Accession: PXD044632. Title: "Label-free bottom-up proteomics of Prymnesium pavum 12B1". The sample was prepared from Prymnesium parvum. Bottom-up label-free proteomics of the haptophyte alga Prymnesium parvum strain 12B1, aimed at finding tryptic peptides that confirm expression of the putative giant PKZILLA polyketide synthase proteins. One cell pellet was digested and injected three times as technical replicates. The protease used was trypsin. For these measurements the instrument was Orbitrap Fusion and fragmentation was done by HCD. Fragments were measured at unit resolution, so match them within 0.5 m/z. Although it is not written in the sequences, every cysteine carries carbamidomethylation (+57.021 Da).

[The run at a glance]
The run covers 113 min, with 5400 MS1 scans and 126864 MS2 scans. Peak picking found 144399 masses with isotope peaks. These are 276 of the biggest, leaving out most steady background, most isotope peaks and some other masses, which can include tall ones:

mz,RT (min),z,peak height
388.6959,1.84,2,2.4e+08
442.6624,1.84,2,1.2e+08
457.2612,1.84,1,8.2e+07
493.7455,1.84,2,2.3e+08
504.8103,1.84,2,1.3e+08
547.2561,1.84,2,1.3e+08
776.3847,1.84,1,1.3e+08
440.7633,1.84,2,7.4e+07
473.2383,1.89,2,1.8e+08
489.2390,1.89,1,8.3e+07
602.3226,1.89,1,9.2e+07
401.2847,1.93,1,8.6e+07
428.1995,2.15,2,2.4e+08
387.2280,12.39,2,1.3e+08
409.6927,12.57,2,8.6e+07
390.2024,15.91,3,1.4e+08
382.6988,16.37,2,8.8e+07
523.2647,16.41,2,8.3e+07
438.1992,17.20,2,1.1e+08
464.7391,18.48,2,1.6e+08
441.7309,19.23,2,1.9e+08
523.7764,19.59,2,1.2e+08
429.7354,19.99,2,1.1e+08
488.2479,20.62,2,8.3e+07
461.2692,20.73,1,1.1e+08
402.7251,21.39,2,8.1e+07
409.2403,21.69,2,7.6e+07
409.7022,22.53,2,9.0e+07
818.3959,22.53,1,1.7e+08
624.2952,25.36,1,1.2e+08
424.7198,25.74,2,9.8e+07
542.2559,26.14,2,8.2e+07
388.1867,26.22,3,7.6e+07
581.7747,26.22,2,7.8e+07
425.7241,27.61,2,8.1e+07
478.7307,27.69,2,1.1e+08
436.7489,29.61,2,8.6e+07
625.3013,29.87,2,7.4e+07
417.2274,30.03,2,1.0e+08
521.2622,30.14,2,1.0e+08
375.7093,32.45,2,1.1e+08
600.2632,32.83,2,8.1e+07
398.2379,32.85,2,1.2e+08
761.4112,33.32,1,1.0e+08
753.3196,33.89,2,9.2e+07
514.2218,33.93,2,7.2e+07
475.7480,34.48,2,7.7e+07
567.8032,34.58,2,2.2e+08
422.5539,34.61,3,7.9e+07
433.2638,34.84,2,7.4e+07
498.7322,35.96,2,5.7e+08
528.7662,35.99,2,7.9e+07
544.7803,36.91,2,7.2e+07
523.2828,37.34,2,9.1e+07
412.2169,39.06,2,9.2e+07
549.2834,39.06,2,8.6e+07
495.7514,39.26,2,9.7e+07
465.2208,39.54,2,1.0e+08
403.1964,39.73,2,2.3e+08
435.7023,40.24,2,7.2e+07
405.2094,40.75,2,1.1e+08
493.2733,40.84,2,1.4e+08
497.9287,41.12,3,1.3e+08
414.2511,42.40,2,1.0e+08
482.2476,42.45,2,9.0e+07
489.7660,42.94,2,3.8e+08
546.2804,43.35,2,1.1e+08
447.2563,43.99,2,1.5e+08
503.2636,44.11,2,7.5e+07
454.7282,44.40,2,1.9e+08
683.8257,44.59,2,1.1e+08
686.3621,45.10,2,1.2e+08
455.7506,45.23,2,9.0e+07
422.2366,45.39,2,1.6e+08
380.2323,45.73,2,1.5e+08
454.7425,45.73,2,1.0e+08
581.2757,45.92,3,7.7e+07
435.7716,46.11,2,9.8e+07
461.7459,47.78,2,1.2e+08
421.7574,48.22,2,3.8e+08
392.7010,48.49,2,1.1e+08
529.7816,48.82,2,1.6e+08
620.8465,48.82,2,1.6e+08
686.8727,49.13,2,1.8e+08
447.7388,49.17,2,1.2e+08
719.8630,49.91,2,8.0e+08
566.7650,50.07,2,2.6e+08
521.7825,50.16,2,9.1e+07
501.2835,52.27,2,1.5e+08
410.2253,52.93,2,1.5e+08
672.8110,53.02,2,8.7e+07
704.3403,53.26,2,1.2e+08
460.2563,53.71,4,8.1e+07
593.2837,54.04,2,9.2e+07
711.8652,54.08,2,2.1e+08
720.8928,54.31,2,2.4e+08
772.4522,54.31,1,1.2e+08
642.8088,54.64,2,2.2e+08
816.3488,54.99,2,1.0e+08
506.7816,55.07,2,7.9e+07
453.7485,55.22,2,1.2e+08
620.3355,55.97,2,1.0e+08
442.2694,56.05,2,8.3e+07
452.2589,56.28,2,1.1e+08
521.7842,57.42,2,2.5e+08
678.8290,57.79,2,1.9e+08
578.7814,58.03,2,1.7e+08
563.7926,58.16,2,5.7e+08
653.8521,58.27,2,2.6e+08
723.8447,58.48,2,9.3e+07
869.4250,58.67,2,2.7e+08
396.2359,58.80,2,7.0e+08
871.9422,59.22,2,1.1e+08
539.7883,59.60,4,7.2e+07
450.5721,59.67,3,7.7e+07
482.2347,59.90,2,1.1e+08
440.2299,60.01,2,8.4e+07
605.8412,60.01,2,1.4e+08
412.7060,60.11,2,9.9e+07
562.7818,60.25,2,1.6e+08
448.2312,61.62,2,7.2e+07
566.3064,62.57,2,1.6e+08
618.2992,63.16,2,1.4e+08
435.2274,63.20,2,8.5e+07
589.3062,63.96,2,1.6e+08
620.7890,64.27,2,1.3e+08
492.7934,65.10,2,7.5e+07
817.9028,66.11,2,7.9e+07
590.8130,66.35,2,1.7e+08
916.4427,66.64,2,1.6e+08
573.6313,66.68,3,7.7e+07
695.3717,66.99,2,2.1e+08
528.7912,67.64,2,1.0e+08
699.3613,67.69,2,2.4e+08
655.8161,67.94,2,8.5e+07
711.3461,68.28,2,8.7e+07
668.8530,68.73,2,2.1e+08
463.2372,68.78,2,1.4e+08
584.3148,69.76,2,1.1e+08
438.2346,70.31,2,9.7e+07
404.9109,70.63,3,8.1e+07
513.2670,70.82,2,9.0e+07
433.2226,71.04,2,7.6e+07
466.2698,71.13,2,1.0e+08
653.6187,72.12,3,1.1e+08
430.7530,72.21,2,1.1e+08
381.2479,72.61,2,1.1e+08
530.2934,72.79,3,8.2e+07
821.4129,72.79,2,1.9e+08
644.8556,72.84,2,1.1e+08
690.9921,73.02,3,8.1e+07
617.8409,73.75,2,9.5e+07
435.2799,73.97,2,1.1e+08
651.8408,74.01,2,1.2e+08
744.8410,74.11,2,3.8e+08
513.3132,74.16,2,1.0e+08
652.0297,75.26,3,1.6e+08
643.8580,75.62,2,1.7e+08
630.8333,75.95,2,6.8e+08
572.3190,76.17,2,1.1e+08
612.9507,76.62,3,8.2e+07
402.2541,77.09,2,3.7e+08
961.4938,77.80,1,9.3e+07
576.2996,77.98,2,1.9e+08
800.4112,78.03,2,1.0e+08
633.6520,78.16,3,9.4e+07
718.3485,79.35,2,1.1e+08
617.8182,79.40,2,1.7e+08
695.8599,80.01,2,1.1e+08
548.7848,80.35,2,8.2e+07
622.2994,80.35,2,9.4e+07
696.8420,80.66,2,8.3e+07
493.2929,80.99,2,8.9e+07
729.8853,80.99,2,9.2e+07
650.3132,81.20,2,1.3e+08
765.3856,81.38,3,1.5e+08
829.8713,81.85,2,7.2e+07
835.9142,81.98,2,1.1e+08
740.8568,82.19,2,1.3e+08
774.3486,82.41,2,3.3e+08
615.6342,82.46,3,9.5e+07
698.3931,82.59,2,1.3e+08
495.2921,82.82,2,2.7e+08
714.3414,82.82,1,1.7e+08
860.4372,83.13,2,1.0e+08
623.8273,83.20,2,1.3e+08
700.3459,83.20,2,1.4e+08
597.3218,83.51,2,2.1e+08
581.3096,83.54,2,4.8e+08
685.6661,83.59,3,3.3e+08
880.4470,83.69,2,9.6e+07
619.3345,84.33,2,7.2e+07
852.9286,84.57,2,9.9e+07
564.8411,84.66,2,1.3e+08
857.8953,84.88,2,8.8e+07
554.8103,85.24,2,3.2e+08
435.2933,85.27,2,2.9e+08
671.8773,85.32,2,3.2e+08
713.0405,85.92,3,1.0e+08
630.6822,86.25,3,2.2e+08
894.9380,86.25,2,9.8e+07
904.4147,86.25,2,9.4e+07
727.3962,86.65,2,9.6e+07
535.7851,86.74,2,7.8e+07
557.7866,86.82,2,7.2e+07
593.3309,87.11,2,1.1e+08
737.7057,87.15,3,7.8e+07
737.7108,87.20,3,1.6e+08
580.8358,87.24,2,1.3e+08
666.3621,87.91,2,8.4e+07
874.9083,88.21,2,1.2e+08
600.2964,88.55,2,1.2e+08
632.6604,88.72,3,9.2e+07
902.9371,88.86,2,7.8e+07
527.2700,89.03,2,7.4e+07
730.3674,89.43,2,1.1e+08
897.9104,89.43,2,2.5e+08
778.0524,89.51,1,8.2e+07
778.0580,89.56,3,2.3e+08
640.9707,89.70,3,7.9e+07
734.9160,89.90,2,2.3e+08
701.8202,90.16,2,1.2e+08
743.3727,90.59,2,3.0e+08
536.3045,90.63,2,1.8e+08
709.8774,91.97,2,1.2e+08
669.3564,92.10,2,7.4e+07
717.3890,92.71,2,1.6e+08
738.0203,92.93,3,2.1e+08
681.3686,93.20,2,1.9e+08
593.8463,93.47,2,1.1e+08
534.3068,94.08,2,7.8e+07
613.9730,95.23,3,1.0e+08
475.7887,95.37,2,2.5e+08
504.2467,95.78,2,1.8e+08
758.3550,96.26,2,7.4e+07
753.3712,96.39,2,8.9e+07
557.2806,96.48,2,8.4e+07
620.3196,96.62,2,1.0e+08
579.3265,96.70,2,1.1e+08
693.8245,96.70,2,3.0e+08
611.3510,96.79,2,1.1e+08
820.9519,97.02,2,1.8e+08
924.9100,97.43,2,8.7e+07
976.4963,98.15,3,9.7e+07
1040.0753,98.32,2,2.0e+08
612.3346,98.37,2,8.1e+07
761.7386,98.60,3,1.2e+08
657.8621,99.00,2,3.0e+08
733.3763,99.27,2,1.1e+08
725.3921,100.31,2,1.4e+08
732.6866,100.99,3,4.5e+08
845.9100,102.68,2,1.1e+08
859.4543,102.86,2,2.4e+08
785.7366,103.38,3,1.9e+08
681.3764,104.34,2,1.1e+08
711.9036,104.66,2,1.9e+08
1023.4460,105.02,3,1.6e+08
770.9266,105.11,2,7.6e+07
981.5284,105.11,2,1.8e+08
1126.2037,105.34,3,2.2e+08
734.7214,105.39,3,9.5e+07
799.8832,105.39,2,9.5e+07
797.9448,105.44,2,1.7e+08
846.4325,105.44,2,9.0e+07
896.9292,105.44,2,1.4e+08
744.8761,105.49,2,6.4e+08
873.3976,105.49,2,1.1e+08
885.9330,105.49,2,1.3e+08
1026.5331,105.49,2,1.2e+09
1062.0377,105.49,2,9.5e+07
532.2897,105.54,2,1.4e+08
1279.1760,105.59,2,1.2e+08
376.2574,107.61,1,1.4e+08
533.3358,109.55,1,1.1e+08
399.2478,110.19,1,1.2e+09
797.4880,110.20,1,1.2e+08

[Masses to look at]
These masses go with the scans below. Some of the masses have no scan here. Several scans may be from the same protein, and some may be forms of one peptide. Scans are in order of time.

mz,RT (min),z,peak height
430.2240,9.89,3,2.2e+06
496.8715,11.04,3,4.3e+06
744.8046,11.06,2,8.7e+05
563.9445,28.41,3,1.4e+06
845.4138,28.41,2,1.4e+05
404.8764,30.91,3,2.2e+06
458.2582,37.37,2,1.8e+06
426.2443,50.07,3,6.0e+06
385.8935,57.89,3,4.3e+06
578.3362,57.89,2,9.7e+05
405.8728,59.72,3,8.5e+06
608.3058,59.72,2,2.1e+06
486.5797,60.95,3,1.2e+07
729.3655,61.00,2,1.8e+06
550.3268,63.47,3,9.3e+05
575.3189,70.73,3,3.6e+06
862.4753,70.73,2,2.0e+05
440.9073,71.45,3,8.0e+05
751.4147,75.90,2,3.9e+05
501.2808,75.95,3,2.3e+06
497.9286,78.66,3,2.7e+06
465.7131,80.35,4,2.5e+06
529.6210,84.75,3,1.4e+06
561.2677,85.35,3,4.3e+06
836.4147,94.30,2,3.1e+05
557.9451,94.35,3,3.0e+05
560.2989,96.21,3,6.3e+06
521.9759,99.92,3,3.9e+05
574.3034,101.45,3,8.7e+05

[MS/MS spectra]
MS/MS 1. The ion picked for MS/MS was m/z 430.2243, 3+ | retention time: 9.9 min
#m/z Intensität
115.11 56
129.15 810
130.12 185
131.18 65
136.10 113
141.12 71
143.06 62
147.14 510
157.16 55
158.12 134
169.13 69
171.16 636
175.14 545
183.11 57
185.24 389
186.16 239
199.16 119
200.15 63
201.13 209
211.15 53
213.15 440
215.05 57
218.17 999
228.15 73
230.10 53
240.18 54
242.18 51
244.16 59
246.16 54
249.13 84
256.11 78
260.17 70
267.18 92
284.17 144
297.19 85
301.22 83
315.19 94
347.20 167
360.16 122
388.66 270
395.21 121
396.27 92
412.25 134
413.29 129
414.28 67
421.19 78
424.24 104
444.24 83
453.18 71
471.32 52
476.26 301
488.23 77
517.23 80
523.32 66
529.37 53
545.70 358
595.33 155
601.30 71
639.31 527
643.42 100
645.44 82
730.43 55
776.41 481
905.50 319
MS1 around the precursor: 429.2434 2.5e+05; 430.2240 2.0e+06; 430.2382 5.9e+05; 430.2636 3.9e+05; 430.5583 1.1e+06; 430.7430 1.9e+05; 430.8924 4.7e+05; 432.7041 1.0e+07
Best match: VVGKEHYETAR
Confidence in the match: 99%
Alternative assignments: none in contention
Peak assignments: a2 = 171.16; y1 = 175.14; y5 = 639.31; y6 = 776.41; y9^2+ = 545.70; y7 = 905.50; y4 = 476.26; y6^2+ = 388.66; y3 = 347.20; y10^2+ = 595.33; y1-NH3 = 158.12; b2 = 199.16; imm. Y = 136.10; parent-H2O^3+ = 424.24; b8^3+ = 315.19; y7-H2O^2+ = 444.24; y8^2+ = 517.23; b3 = 256.11; y7^2+ = 453.18; y1-H2O = 157.16; y2 = 246.16

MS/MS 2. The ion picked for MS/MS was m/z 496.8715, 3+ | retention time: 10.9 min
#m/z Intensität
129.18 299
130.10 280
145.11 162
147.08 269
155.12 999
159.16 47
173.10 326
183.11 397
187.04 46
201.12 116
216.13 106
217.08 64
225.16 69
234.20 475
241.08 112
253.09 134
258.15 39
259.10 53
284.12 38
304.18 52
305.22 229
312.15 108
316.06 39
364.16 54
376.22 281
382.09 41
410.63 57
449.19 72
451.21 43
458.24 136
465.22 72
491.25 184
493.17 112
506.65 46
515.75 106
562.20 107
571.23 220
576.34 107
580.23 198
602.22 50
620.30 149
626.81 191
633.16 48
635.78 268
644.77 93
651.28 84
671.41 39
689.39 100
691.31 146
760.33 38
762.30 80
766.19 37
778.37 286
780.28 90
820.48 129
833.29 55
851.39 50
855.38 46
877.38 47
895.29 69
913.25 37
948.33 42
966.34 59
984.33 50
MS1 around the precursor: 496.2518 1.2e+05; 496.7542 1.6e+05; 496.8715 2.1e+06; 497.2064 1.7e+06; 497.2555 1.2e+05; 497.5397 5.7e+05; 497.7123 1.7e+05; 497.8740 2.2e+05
Best match: EAEEDHSAEDAASK
Confidence in the match: 99%
Alternative assignments: none in contention
Peak assignments: y2 = 234.20; b2-H2O = 183.11; a2 = 173.10; y1-H2O = 129.18; y8 = 778.37; y4 = 376.22; y1 = 147.08; y12-H2O^2+ = 635.78; y3 = 305.22; y11-H2O^2+ = 571.23; y11^2+ = 580.23; y5 = 491.25; y6 = 620.30; y7 = 691.31; y9^2+ = 458.24; b2 = 201.12; b3-H2O = 312.15; y10^2+ = 515.75; y2-H2O = 216.13; y12^2+ = 644.77; b7-H2O = 780.28; y9-H2O^2+ = 449.19; y6-H2O = 602.22; b8-H2O = 851.39; y8-H2O = 760.33

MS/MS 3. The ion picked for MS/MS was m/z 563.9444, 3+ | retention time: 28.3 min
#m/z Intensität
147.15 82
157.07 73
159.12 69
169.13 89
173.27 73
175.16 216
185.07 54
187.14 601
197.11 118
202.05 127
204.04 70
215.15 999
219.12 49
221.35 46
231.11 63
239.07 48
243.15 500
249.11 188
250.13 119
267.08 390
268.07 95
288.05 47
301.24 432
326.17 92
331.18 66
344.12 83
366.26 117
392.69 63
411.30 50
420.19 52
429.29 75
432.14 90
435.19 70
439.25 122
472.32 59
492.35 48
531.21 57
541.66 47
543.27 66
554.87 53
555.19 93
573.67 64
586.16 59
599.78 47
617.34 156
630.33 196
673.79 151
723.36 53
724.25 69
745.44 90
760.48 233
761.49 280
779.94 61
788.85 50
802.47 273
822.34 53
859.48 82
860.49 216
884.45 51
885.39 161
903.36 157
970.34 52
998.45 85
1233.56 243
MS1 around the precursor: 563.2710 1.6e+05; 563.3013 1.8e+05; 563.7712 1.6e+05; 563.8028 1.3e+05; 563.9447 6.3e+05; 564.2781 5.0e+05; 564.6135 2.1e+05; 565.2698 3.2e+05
Best match: LETISNETGDSNKPGK
Confidence in the match: 99%
Alternative assignments: none in contention
Peak assignments: a2 = 215.15; y2-NH3 = 187.14; b2 = 243.15; y3 = 301.24; y8 = 802.47; y12 = 1233.56; y6 = 630.33; y9 = 903.36; y12^2+ = 617.34; y13^2+ = 673.79; b4-H2O = 439.25; b3-H2O = 326.17; y7 = 745.44; b3 = 344.12; y1 = 147.15; y4 = 429.29; y2 = 204.04; y5 = 543.27; y8-H2O^2+ = 392.69; y15-H2O^2+ = 779.94; y15^2+ = 788.85; y4-H2O = 411.30

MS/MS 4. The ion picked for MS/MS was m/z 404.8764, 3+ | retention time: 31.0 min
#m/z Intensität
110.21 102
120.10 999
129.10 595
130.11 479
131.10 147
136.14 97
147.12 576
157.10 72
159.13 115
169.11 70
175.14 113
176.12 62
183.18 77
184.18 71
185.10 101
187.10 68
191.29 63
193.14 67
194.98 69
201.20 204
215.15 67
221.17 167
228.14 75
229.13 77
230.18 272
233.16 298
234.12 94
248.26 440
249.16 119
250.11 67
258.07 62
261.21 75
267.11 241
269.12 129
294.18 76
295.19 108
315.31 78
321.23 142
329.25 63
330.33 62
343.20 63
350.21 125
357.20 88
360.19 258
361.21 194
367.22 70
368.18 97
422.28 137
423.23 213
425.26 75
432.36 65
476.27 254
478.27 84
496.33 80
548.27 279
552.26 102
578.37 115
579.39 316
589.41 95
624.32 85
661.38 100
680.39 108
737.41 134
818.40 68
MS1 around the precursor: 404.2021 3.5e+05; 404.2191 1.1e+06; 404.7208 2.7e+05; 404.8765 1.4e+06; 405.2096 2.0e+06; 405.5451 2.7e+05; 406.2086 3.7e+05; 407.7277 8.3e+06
Best match: GAEHTQLDLTK
Confidence in the match: 99%
Alternative assignments: none in contention
Peak assignments: b2 = 129.10; y1 = 147.12; y2 = 248.26; a3 or y2-H2O = 230.18; b7-H2O^2+ = 360.19; y4 = 476.27; y3 = 361.21; b7 = 737.41; y10^2+ = 578.37; y5^2+ = 295.19; imm. H = 110.21; y5 = 589.41; b6 = 624.32; y8^2+ = 478.27; b5 = 496.33; a4 = 367.22; y7 = 818.40; y3-H2O = 343.20; b3 = 258.07

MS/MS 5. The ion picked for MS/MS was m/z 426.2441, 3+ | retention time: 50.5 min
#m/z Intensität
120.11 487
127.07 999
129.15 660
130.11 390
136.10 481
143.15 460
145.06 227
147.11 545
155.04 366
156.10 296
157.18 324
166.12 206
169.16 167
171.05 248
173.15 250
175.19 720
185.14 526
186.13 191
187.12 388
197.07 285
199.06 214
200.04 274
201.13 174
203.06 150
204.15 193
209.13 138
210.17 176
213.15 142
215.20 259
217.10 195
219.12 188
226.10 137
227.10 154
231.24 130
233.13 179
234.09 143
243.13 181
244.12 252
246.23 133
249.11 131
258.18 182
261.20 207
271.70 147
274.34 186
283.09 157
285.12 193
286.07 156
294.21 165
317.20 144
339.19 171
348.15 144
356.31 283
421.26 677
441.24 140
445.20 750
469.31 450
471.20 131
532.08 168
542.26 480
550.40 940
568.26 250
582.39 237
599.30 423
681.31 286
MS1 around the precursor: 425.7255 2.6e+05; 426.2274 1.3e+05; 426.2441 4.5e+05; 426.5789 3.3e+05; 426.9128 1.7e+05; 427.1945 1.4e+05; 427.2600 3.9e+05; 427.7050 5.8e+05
Best match: none found

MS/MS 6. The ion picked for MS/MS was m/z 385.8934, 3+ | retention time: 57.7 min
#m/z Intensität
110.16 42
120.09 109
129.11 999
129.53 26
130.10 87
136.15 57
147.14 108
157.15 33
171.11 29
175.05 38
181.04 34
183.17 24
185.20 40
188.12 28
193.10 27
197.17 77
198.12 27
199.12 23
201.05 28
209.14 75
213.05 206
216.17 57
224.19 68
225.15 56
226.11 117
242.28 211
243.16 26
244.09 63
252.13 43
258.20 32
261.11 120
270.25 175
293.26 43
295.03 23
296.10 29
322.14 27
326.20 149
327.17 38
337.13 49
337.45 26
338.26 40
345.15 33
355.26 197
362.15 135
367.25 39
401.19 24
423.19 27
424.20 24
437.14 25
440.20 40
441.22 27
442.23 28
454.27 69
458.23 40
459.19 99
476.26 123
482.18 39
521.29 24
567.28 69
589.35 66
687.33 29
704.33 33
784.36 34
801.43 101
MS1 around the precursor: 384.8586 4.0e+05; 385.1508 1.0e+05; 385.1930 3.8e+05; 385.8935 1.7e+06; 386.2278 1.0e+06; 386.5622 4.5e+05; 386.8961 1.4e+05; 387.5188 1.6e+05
Best match: IKLPDLNTNK
Confidence in the match: 99%
Alternative assignments: none in contention
Peak assignments: y1-H2O = 129.11; b2 = 242.28; b3 = 355.26; y3 = 362.15; y4 = 476.26; y2 = 261.11; y1 = 147.14; y7 = 801.43; y4-NH3 = 459.19; b5 = 567.28; b2-H2O = 224.19; y5 = 589.35; y3-NH3 = 345.15; y6 = 704.33; y7^2+ = 401.19

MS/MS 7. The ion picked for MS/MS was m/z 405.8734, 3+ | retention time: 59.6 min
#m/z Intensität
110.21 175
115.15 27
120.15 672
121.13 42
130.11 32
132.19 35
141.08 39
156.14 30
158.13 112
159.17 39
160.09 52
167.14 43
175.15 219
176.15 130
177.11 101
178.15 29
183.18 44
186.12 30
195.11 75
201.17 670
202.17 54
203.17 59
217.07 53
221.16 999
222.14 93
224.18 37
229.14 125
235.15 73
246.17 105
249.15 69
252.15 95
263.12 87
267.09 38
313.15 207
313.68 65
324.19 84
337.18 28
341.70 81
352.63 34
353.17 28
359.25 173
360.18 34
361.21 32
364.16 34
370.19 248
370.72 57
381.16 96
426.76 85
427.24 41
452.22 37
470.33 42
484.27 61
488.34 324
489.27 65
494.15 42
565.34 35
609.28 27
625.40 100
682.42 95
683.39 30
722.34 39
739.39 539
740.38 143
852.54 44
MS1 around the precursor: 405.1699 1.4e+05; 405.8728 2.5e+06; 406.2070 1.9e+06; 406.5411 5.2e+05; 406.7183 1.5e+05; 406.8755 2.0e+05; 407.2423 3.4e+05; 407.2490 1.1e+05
Best match: TFDLGGHEIAR
Confidence in the match: 99%
Alternative assignments: none in contention
Peak assignments: a2 = 221.16; imm. F = 120.15; y7 = 739.39; y4 = 488.34; y7^2+ = 370.19; y1 = 175.15; y5^2+ = 313.15; imm. H = 110.21; y3 = 359.25; y7 M+1 = 740.38; y2-NH3 = 229.14; y1-NH3 = 158.13; y2 = 246.17; y5 = 625.40; y6 = 682.42; y8^2+ = 426.76; y6^2+ = 341.70; b2 = 249.15; y4 M+1 = 489.27; y9^2+ = 484.27; y8 = 852.54; y4-H2O = 470.33; b3 = 364.16; y3 M+1 = 360.18; y6 M+1 = 683.39

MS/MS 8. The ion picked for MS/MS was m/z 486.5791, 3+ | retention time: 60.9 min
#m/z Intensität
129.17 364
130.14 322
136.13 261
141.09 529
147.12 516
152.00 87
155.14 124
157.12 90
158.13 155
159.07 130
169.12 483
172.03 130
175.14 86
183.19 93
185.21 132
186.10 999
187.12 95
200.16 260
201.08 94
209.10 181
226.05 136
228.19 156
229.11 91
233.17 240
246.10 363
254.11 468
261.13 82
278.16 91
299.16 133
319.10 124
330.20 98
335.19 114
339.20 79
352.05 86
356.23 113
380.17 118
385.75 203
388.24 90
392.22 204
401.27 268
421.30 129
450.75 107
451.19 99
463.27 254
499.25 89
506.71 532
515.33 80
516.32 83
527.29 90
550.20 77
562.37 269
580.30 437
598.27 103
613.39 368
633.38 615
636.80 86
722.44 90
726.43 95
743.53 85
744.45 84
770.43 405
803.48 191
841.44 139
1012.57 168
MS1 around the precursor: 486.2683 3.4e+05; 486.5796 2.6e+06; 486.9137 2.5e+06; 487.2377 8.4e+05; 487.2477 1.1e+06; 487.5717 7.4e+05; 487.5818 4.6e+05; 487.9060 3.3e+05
Best match: ANLFGNAHAVAGGMK
Confidence in the match: 99%
Alternative assignments: none in contention
Peak assignments: b2 = 186.10; y7 = 633.38; y11^2+ = 506.71; y1 = 147.12; b2-NH3 = 169.12; y12^2+ = 580.30; y8 = 770.43; y1-H2O = 129.17; y6 = 562.37; y5 = 463.27; y4 = 392.22; y8^2+ = 385.75; y11 = 1012.57; a2 = 158.13; y9 = 841.44; b3 = 299.16; y9^2+ = 421.30; y3 = 335.19; y2 = 278.16; y13^2+ = 636.80; y2-NH3 = 261.13

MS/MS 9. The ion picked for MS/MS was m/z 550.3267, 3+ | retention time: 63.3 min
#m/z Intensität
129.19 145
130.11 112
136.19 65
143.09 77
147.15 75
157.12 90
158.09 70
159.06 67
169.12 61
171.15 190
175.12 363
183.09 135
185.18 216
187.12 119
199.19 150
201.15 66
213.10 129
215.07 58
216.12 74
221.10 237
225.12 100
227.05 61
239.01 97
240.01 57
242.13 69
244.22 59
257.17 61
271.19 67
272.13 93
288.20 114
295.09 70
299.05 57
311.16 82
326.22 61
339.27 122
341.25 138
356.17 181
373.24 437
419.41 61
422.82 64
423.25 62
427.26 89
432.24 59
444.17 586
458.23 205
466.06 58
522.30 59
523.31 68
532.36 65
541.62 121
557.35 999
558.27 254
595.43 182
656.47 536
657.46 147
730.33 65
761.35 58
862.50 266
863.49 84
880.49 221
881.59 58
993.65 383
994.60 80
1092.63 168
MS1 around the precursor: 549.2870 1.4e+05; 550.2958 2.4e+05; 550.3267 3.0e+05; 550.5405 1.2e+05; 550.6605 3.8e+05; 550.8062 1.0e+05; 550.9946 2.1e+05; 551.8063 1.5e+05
Best match: KPIQAGPSTLVLAPTR
Confidence in the match: 99%
Alternative assignments: none in contention
Peak assignments: y5 = 557.35; y4 = 444.17; y6 = 656.47; y3 = 373.24; b10 = 993.65; y1 = 175.12; b9-H2O = 862.50; y5 M+1 = 558.27; b9 = 880.49; b6 = 595.43; y3-NH3 = 356.17; b11 = 1092.63; y6 M+1 = 657.46; b3 = 339.27; y3^2+ = 187.12; y1-H2O = 157.12; b9-H2O M+1 = 863.49; a3 = 311.16; b10 M+1 = 994.60; b9 M+1 = 881.59

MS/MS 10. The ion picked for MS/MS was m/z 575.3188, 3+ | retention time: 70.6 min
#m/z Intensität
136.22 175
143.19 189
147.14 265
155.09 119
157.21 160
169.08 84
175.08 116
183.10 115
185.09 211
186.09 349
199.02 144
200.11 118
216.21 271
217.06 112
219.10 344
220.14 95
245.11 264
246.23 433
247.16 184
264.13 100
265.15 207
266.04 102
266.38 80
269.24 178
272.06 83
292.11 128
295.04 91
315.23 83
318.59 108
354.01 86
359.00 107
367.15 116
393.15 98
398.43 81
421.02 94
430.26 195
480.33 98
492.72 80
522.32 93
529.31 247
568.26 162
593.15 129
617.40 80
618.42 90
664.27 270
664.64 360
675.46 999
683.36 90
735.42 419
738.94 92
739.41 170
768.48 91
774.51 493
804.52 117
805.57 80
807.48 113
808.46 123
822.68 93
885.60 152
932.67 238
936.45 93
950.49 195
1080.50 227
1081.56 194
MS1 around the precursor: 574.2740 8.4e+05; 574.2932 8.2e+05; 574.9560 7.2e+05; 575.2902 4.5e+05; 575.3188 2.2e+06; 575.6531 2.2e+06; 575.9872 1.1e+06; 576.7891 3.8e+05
Best match: AIVHTAAASQVGQMLVK
Confidence in the match: 99%
Alternative assignments: none in contention
Peak assignments: y6 = 675.46; y7 = 774.51; y2 = 246.23; b8 = 735.42; y1 = 147.14; b2 = 185.09; b10 = 950.49; a2 = 157.21; b5 = 522.32; y5 = 618.42; b14^2+ = 683.36; b13^2+ = 617.40

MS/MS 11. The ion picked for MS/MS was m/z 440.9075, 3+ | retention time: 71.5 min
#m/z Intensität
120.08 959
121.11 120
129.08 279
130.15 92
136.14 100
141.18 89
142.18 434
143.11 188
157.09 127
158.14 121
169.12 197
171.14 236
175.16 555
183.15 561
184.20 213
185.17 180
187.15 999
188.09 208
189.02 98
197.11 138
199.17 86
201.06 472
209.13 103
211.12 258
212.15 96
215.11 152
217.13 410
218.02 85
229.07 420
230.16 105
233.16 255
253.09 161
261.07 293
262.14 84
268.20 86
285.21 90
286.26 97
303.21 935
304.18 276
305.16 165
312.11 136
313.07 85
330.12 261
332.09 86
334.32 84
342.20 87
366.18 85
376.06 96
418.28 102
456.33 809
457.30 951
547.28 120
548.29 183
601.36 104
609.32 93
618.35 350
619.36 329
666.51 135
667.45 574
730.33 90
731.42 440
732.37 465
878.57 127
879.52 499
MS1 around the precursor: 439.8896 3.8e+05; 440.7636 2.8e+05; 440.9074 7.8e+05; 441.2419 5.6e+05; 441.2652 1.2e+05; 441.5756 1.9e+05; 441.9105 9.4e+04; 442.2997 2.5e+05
Best match: LTDLFLAEDKR
Confidence in the match: 99%
Alternative assignments: none in contention
Peak assignments: a2 = 187.15; imm. F = 120.08; y2 = 303.21; y1 = 175.16; y6 = 731.42; y5 = 618.35; b3 = 330.12; b2 = 215.11; b2-H2O = 197.11; y1-H2O = 157.09; y7 = 878.57; y4 = 547.28; y3 = 418.28; y2-H2O = 285.21; y6^2+ = 366.18

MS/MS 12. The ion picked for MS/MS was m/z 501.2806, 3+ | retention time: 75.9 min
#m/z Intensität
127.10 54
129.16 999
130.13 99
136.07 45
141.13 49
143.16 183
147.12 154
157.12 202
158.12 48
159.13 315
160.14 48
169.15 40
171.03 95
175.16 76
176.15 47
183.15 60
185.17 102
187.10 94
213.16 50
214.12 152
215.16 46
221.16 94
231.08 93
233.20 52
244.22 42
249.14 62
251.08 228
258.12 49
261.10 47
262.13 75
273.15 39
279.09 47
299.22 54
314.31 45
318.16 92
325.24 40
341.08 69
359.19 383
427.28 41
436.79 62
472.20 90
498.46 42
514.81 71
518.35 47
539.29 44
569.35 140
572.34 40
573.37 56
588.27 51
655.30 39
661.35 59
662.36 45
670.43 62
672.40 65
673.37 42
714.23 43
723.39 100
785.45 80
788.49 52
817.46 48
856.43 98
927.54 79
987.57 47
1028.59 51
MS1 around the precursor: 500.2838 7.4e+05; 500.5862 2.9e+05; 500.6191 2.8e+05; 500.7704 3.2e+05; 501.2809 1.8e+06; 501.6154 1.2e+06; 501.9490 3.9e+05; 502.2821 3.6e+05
Best match: GVGLFTAAANKIPDK
Confidence in the match: 99%
Alternative assignments: none in contention
Peak assignments: a2 or y1-H2O = 129.16; y3 = 359.19; b2 = 157.12; y1 = 147.12; b3 = 214.12; y14^2+ = 723.39; y8 = 856.43; y4 = 472.20; y7 = 785.45; y9 = 927.54; y2 = 262.13; y10^2+ = 514.81; a4 = 299.22; b9 = 788.49; y10 = 1028.59; y11^2+ = 588.27; y2-H2O = 244.22; b12^2+ = 572.34

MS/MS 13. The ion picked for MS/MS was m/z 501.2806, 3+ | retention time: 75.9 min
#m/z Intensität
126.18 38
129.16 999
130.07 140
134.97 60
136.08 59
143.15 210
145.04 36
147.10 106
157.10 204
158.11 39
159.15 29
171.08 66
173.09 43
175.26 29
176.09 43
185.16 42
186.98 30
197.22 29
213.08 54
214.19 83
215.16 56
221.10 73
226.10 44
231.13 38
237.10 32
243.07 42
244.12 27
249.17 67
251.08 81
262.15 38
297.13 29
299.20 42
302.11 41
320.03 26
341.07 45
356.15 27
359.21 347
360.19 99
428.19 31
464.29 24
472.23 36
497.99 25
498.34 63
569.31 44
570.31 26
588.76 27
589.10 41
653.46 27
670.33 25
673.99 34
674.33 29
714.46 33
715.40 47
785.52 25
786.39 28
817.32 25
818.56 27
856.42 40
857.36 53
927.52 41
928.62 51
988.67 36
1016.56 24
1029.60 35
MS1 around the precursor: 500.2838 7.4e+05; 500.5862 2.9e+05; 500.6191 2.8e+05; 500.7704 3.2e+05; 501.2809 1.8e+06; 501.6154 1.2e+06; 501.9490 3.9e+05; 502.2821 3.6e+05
Same precursor as scan 12 and at about the same time. Shared peaks include that scan's b3, y1, y2, y3, y4, y7, y8 and y9.
Best match: GVGLFTAAANKIPDK
Confidence in the match: 99%
Alternative assignments: none in contention
Peak assignments: a2 or y1-H2O = 129.16; y3 = 359.21; b2 = 157.10; y1 = 147.10; y3 M+1 = 360.19; b3 = 214.19; y9 = 927.52; y8 = 856.42; y2 = 262.15; y4 = 472.23; y6 = 714.46; y7 = 785.52; y9^2+ = 464.29

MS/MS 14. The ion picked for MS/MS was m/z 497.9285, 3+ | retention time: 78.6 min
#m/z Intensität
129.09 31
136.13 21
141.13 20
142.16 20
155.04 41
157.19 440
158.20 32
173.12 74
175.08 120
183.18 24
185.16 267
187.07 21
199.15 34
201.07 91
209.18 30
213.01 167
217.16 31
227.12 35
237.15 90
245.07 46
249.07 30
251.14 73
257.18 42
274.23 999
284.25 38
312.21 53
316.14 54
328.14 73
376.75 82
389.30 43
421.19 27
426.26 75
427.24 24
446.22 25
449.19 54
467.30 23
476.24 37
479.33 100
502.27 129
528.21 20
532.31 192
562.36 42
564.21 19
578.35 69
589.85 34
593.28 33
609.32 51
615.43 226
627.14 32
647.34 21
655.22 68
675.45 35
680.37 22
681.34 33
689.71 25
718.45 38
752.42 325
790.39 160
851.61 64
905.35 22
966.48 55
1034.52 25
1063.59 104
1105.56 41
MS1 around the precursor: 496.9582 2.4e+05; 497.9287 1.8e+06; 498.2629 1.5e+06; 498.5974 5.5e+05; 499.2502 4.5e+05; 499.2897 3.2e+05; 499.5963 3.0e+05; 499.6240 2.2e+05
Best match: LAEDPDVHLLDVR
Confidence in the match: 99%
Alternative assignments: none in contention
Peak assignments: y2 = 274.23; a2 or y1-H2O = 157.19; y6 = 752.42; b2 = 185.16; y5 = 615.43; y9^2+ = 532.31; y4 = 502.27; y1 = 175.08; y9 = 1063.59; y6^2+ = 376.75; y7^2+ = 426.26; y7 = 851.61; y8 = 966.48; y3 = 389.30; y2-NH3 = 257.18; y10^2+ = 589.85

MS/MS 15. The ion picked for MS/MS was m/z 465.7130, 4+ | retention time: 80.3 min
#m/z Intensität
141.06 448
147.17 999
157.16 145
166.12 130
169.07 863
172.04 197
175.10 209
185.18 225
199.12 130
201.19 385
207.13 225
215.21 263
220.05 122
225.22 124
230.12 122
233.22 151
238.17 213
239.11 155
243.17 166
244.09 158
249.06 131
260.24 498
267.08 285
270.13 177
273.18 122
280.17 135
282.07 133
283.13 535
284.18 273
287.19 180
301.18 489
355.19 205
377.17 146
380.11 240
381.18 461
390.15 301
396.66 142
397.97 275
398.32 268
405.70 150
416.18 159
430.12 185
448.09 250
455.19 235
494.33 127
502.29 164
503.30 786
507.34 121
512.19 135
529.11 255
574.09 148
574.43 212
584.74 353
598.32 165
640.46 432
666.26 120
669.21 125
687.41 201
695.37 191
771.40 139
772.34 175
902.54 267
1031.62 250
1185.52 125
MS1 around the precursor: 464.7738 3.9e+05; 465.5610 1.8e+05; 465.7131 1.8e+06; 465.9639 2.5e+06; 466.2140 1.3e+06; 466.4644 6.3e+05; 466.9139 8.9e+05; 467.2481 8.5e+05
Best match: EGNDLYHEMMHSGVIK
Confidence in the match: 99%
Alternative assignments: none in contention
Peak assignments: y1 = 147.17; b2-H2O = 169.07; y5 = 503.30; b3-H2O = 283.13; y2 = 260.24; b3 = 301.18; y6 = 640.46; y10^2+ = 584.74; y10^3+ = 390.15; y4-H2O = 398.32; y8 = 902.54; y9 = 1031.62; b4 = 416.18; y7 = 771.40; a3 = 273.18; y11^2+ = 666.26

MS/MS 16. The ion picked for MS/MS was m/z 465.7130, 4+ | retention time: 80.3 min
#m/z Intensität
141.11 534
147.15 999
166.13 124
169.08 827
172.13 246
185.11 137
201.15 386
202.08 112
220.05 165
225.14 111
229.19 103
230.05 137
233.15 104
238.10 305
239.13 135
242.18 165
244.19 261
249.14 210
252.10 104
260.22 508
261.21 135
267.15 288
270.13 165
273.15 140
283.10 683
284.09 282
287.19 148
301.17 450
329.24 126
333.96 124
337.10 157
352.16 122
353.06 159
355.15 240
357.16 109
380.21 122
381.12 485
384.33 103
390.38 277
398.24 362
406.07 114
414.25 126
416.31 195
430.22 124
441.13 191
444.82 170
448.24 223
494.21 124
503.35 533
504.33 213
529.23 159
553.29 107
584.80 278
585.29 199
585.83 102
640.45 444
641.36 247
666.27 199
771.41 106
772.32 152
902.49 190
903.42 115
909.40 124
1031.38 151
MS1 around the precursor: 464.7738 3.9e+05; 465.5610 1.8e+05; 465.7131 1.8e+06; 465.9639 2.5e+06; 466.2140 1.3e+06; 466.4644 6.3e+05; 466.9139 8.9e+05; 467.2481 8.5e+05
The same precursor as scan 15 and at about the same time. Recurring here: that scan's y1, y2, y5, y6, y7, y8, y10^2+ and y11^2+.
Best match: EGNDLYHEMMHSGVIK
Confidence in the match: 99%
Alternative assignments: none in contention
Peak assignments: y1 = 147.15; b2-H2O = 169.08; b3-H2O = 283.10; y5 = 503.35; y2 = 260.22; b3 = 301.17; y6 = 640.45; y4-H2O or b4-H2O = 398.24; y10^2+ = 584.80; y6 M+1 = 641.36; y5 M+1 = 504.33; y11^2+ = 666.27; y4 = 416.31; y8 = 902.49; y2-H2O = 242.18; b5 = 529.23; a3 = 273.15; y8 M+1 = 903.42; y7 = 771.41

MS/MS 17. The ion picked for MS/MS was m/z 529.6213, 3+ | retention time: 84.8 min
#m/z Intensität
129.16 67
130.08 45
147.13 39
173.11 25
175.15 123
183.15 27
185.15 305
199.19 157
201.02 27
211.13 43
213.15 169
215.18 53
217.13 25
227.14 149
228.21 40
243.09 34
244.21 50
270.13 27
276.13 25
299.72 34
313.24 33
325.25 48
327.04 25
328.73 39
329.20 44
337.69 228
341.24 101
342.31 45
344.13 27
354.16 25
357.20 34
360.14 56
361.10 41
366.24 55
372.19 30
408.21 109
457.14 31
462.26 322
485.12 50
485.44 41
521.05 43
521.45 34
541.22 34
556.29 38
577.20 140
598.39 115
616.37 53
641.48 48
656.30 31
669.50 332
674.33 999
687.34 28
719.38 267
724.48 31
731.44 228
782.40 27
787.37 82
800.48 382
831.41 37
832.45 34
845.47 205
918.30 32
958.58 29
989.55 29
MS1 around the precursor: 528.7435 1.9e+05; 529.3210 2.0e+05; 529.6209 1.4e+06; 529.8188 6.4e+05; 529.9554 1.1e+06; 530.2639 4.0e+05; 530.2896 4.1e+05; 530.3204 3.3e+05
Best match: KGSVILAMLPDTGER
Confidence in the match: 99%
Alternative assignments: none in contention
Peak assignments: y6 = 674.33; b8 = 800.48; b7 = 669.50; y4 = 462.26; y6^2+ = 337.69; y5 = 577.20; y1 = 175.15; b6 = 598.39; y7 = 787.37; b5 = 485.44; b6^2+ = 299.72; y6-H2O = 656.30; b4 = 372.19; y9 = 989.55

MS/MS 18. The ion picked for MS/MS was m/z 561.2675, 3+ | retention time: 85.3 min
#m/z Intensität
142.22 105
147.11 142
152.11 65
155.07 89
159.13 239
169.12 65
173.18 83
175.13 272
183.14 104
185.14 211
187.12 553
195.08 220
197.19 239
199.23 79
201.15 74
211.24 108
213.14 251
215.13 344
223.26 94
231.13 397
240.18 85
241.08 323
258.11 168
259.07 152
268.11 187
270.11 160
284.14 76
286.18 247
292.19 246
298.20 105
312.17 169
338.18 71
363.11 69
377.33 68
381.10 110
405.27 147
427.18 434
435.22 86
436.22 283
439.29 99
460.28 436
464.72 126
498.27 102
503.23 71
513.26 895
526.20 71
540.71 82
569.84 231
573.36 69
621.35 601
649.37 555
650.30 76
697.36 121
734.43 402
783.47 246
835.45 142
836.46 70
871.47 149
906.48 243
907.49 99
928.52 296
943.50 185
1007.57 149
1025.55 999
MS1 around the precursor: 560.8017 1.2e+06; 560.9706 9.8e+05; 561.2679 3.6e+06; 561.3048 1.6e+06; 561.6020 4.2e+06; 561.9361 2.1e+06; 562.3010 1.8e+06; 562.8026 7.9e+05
Best match: EEADVLPGHIWMER
Confidence in the match: 99%
Alternative assignments: none in contention
Peak assignments: y8 = 1025.55; y8^2+ = 513.26; y4 = 621.35; b4-H2O = 427.18; y5 = 734.43; a2 = 231.13; b2-H2O = 241.08; y7 = 928.52; y1 = 175.13; y2-H2O = 286.18; imm. W = 159.13; y9^2+ = 569.84; b3-H2O = 312.17; y8-H2O = 1007.57; y6 = 871.47; y7^2+ = 464.72; y3 = 435.22; b5-H2O = 526.20

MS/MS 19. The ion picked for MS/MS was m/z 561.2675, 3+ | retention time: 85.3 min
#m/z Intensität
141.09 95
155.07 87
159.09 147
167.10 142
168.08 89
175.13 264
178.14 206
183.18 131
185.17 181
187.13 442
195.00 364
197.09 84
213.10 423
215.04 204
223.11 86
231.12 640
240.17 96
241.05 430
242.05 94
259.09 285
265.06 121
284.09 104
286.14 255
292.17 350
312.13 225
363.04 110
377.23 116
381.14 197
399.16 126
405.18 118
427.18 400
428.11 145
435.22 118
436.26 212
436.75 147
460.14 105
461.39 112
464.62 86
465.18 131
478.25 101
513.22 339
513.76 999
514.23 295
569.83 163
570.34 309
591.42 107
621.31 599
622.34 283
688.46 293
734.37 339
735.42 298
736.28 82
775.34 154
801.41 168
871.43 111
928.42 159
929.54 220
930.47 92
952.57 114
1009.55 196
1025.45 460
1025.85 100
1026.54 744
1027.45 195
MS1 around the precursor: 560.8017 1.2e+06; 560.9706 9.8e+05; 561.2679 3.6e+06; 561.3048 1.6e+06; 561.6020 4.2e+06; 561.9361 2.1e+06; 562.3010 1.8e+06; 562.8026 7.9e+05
Same precursor as scan 18 and at about the same time. Recurring here: scan 18's y3, y4, y5, y6, y7, y8, y8^2+ and y9^2+.
Best match: EEADVLPGHIWMER
Confidence in the match: 99%
Alternative assignments: none in contention
Peak assignments: a2 = 231.12; y4 = 621.31; y8 = 1025.45; b2-H2O = 241.05; b4-H2O = 427.18; y5 = 734.37; y8^2+ = 513.22; b2 = 259.09; y4 M+1 = 622.34; y1 = 175.13; y2-H2O = 286.14; b3-H2O = 312.13; y6^2+ = 436.26; y9^2+ = 569.83; y7 = 928.42; imm. W = 159.09; b4-H2O M+1 = 428.11; y3 = 435.22; y6 = 871.43

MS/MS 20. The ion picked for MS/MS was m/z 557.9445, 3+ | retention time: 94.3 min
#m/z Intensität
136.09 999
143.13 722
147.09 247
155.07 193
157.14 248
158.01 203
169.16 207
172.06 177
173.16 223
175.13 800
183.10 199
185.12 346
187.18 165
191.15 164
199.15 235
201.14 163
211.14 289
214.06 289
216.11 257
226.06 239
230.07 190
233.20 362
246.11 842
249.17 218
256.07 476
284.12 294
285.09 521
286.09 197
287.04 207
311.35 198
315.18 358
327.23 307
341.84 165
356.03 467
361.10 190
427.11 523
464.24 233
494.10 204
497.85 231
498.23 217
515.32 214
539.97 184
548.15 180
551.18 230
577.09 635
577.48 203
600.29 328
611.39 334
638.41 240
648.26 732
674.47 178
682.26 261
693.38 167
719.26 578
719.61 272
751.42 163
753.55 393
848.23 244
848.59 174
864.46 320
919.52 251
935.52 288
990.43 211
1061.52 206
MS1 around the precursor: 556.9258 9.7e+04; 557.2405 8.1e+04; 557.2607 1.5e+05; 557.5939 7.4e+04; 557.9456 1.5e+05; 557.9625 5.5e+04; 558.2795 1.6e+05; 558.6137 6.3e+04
Best match: AALAAAAAAAAEAASEDAR
Confidence in the match: 99%
Alternative assignments: none in contention
Peak assignments: y2 = 246.11; y1 = 175.13; y6 = 648.26; b2 = 143.13; y5 = 577.09; y7 = 719.26; b3 = 256.07; b10 = 753.55; b8 = 611.39; b4 = 327.23; b12-H2O = 935.52; b9 = 682.26; y9 = 919.52; y1-H2O = 157.14; y8 = 848.23; y10 = 990.43; y11 = 1061.52; y3 = 361.10; b14^2+ = 548.15; b9^2+ = 341.84

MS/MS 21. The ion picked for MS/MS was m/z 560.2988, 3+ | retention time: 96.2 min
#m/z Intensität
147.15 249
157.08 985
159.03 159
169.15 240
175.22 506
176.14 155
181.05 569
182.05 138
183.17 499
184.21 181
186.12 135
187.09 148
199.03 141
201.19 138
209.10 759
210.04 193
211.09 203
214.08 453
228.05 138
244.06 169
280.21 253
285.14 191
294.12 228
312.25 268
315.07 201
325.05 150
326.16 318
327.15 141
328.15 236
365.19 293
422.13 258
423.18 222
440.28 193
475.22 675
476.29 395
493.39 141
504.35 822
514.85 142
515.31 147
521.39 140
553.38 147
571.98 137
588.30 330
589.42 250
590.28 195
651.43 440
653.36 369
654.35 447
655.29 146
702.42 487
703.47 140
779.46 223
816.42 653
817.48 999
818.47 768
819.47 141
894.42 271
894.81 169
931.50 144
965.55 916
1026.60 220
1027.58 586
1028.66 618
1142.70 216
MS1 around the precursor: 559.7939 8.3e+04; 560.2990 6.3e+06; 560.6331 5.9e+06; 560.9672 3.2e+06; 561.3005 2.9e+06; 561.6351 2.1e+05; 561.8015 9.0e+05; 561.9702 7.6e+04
Best match: EPVGGVNPIDLIYHR
Confidence in the match: 99%
Alternative assignments: none in contention
Peak assignments: y1-H2O = 157.08; b2-H2O = 209.10; y3 = 475.22; y6 = 816.42; y1 = 175.22; b7 = 653.36; y4 = 588.30; b3 = 326.16; b4-H2O = 365.19; y2 = 312.25; b5-H2O = 422.13; y2-H2O = 294.12; y8 = 1026.60; b5 = 440.28; a2 = 199.03

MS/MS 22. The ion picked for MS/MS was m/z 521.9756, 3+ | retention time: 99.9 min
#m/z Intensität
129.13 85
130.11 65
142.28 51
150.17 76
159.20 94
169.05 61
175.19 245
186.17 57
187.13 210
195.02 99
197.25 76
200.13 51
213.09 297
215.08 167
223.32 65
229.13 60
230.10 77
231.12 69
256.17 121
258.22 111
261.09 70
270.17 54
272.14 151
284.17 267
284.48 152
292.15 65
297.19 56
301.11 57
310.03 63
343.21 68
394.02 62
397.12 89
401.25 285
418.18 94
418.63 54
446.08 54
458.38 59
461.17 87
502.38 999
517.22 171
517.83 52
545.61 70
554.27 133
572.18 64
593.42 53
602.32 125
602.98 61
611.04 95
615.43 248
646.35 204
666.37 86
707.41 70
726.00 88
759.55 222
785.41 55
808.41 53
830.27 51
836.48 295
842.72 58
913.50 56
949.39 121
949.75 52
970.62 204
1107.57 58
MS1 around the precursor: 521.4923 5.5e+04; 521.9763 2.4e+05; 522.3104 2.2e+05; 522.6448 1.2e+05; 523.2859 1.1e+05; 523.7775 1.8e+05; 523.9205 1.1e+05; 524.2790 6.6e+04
Best match: ITELHGANLLTLLR
Confidence in the match: 99%
Alternative assignments: none in contention
Peak assignments: y4 = 502.38; b8 = 836.48; y3 = 401.25; y5 = 615.43; y1 = 175.19; a2 = 187.13; y9 = 970.62; b2 = 215.08; y10^2+ = 554.27; b9 = 949.39; y11^2+ = 611.04; y13^2+ = 726.00; y12-H2O^2+ = 666.37; y10 = 1107.57; y8 = 913.50; y2-H2O = 270.17

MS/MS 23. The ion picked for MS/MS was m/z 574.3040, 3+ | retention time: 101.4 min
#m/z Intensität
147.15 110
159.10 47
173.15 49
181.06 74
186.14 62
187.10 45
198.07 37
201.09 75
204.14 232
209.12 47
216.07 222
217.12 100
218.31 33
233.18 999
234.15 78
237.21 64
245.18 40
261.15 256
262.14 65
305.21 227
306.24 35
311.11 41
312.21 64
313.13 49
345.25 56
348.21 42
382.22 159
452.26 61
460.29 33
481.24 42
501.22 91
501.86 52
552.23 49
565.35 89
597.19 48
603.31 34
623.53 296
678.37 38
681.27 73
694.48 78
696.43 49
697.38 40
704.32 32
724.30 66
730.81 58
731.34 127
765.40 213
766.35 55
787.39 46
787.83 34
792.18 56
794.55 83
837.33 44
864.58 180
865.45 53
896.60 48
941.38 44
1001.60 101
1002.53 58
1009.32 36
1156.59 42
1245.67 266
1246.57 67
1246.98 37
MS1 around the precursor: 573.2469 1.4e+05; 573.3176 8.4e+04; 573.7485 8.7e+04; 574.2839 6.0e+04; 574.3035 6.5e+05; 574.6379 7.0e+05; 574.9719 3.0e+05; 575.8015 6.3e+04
Best match: FLSQPFHVAEIFTGK
Confidence in the match: 99%
Alternative assignments: none in contention
Peak assignments: a2 = 233.18; y11^2+ = 623.53; y11 = 1245.67; b2 = 261.15; y2 = 204.14; y3 = 305.21; y7 = 765.40; y8 = 864.58; y13^2+ = 731.34; y1 = 147.15; y9 = 1001.60; y9^2+ = 501.22; y5 = 565.35; y6 = 694.48; y11 M+1 = 1246.57; y2-H2O = 186.14; y4 = 452.26; y9 M+1 = 1002.53; y7 M+1 = 766.35; y8 M+1 = 865.45; y14^2+ = 787.39; b10 = 1156.59; b3 = 348.21

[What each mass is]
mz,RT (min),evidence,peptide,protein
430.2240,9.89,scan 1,VVGKEHYETAR,ATP synthase subunit beta (A0AB34JI36)
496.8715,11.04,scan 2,EAEEDHSAEDAASK,Uncharacterized protein (A0AB34JTT7)
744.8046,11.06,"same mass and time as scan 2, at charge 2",EAEEDHSAEDAASK,Uncharacterized protein (A0AB34JTT7)
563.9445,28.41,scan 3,LETISNETGDSNKPGK,t-SNARE coiled-coil homology domain-containing protein (A0AB34J6P4)
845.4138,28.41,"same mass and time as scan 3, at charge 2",LETISNETGDSNKPGK,t-SNARE coiled-coil homology domain-containing protein (A0AB34J6P4)
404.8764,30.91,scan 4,GAEHTQLDLTK,Uncharacterized protein (A0AB34ILC9)
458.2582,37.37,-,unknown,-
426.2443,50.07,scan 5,unknown,-
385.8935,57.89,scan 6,IKLPDLNTNK,"50S ribosomal protein L11, chloroplastic (A0AB34J561)"
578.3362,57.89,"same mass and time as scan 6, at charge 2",IKLPDLNTNK,"50S ribosomal protein L11, chloroplastic (A0AB34J561)"
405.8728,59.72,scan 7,TFDLGGHEIAR,Small COPII coat GTPase SAR1 (A0AB34IT72)
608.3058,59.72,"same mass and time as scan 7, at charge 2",TFDLGGHEIAR,Small COPII coat GTPase SAR1 (A0AB34IT72)
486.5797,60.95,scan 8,ANLFGNAHAVAGGMK,Uncharacterized protein (A0AB34JTT7)
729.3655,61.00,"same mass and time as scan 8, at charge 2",ANLFGNAHAVAGGMK,Uncharacterized protein (A0AB34JTT7)
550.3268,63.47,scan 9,KPIQAGPSTLVLAPTR,RNA helicase (A0AB34IXT6)
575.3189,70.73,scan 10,AIVHTAAASQVGQMLVK,Enoyl reductase (ER) domain-containing protein (A0AB34ICU7)
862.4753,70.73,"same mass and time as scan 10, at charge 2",AIVHTAAASQVGQMLVK,Enoyl reductase (ER) domain-containing protein (A0AB34ICU7)
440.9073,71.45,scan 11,LTDLFLAEDKR,VTT domain-containing protein (A0AB34IZY5)
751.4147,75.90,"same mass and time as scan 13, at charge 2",GVGLFTAAANKIPDK,Uncharacterized protein (A0AB34JTT7)
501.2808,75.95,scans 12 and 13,GVGLFTAAANKIPDK,Uncharacterized protein (A0AB34JTT7)
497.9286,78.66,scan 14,LAEDPDVHLLDVR,Rhodanese domain-containing protein (A0AB34JYW7)
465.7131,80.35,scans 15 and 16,EGNDLYHEMMHSGVIK,ATP synthase subunit beta (A0AB34JI36)
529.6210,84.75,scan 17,KGSVILAMLPDTGER,Tryptophan synthase beta chain-like PALP domain-containing protein (A0AB34K5D7)
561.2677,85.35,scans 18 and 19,EEADVLPGHIWMER,Uncharacterized protein (A0AB34JTT7)
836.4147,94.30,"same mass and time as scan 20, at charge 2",AALAAAAAAAAEAASEDAR,DAAF9 N-terminal domain-containing protein (A0AB34IJ00)
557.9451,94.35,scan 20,AALAAAAAAAAEAASEDAR,DAAF9 N-terminal domain-containing protein (A0AB34IJ00)
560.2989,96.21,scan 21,EPVGGVNPIDLIYHR,Enoyl reductase (ER) domain-containing protein (A0AB34ICU7)
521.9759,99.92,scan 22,ITELHGANLLTLLR,Methyltransferase domain-containing protein (A0AB34JBR0)
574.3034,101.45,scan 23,FLSQPFHVAEIFTGK,ATP synthase subunit beta (A0AB34JI36)

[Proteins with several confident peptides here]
- Scans 1, 15, 16 and 23: 3 peptides of ATP synthase subunit beta (AB1Y20_021215, A0AB34JI36). These scans cover residues 218-233, 387-397 and 438-452 of its 504 residues.
- Scans 2, 8, 12, 13, 18 and 19: 4 peptides of Uncharacterized protein (AB1Y20_019981, A0AB34JTT7). These scans cover residues 8-21, 76-90, 563-577 and 710-723 of its 876 residues.
- Scans 10 and 21: 2 peptides of Enoyl reductase (ER) domain-containing protein (AB1Y20_017177, A0AB34ICU7). These scans cover residues 155-171 and 256-270 of its 346 residues.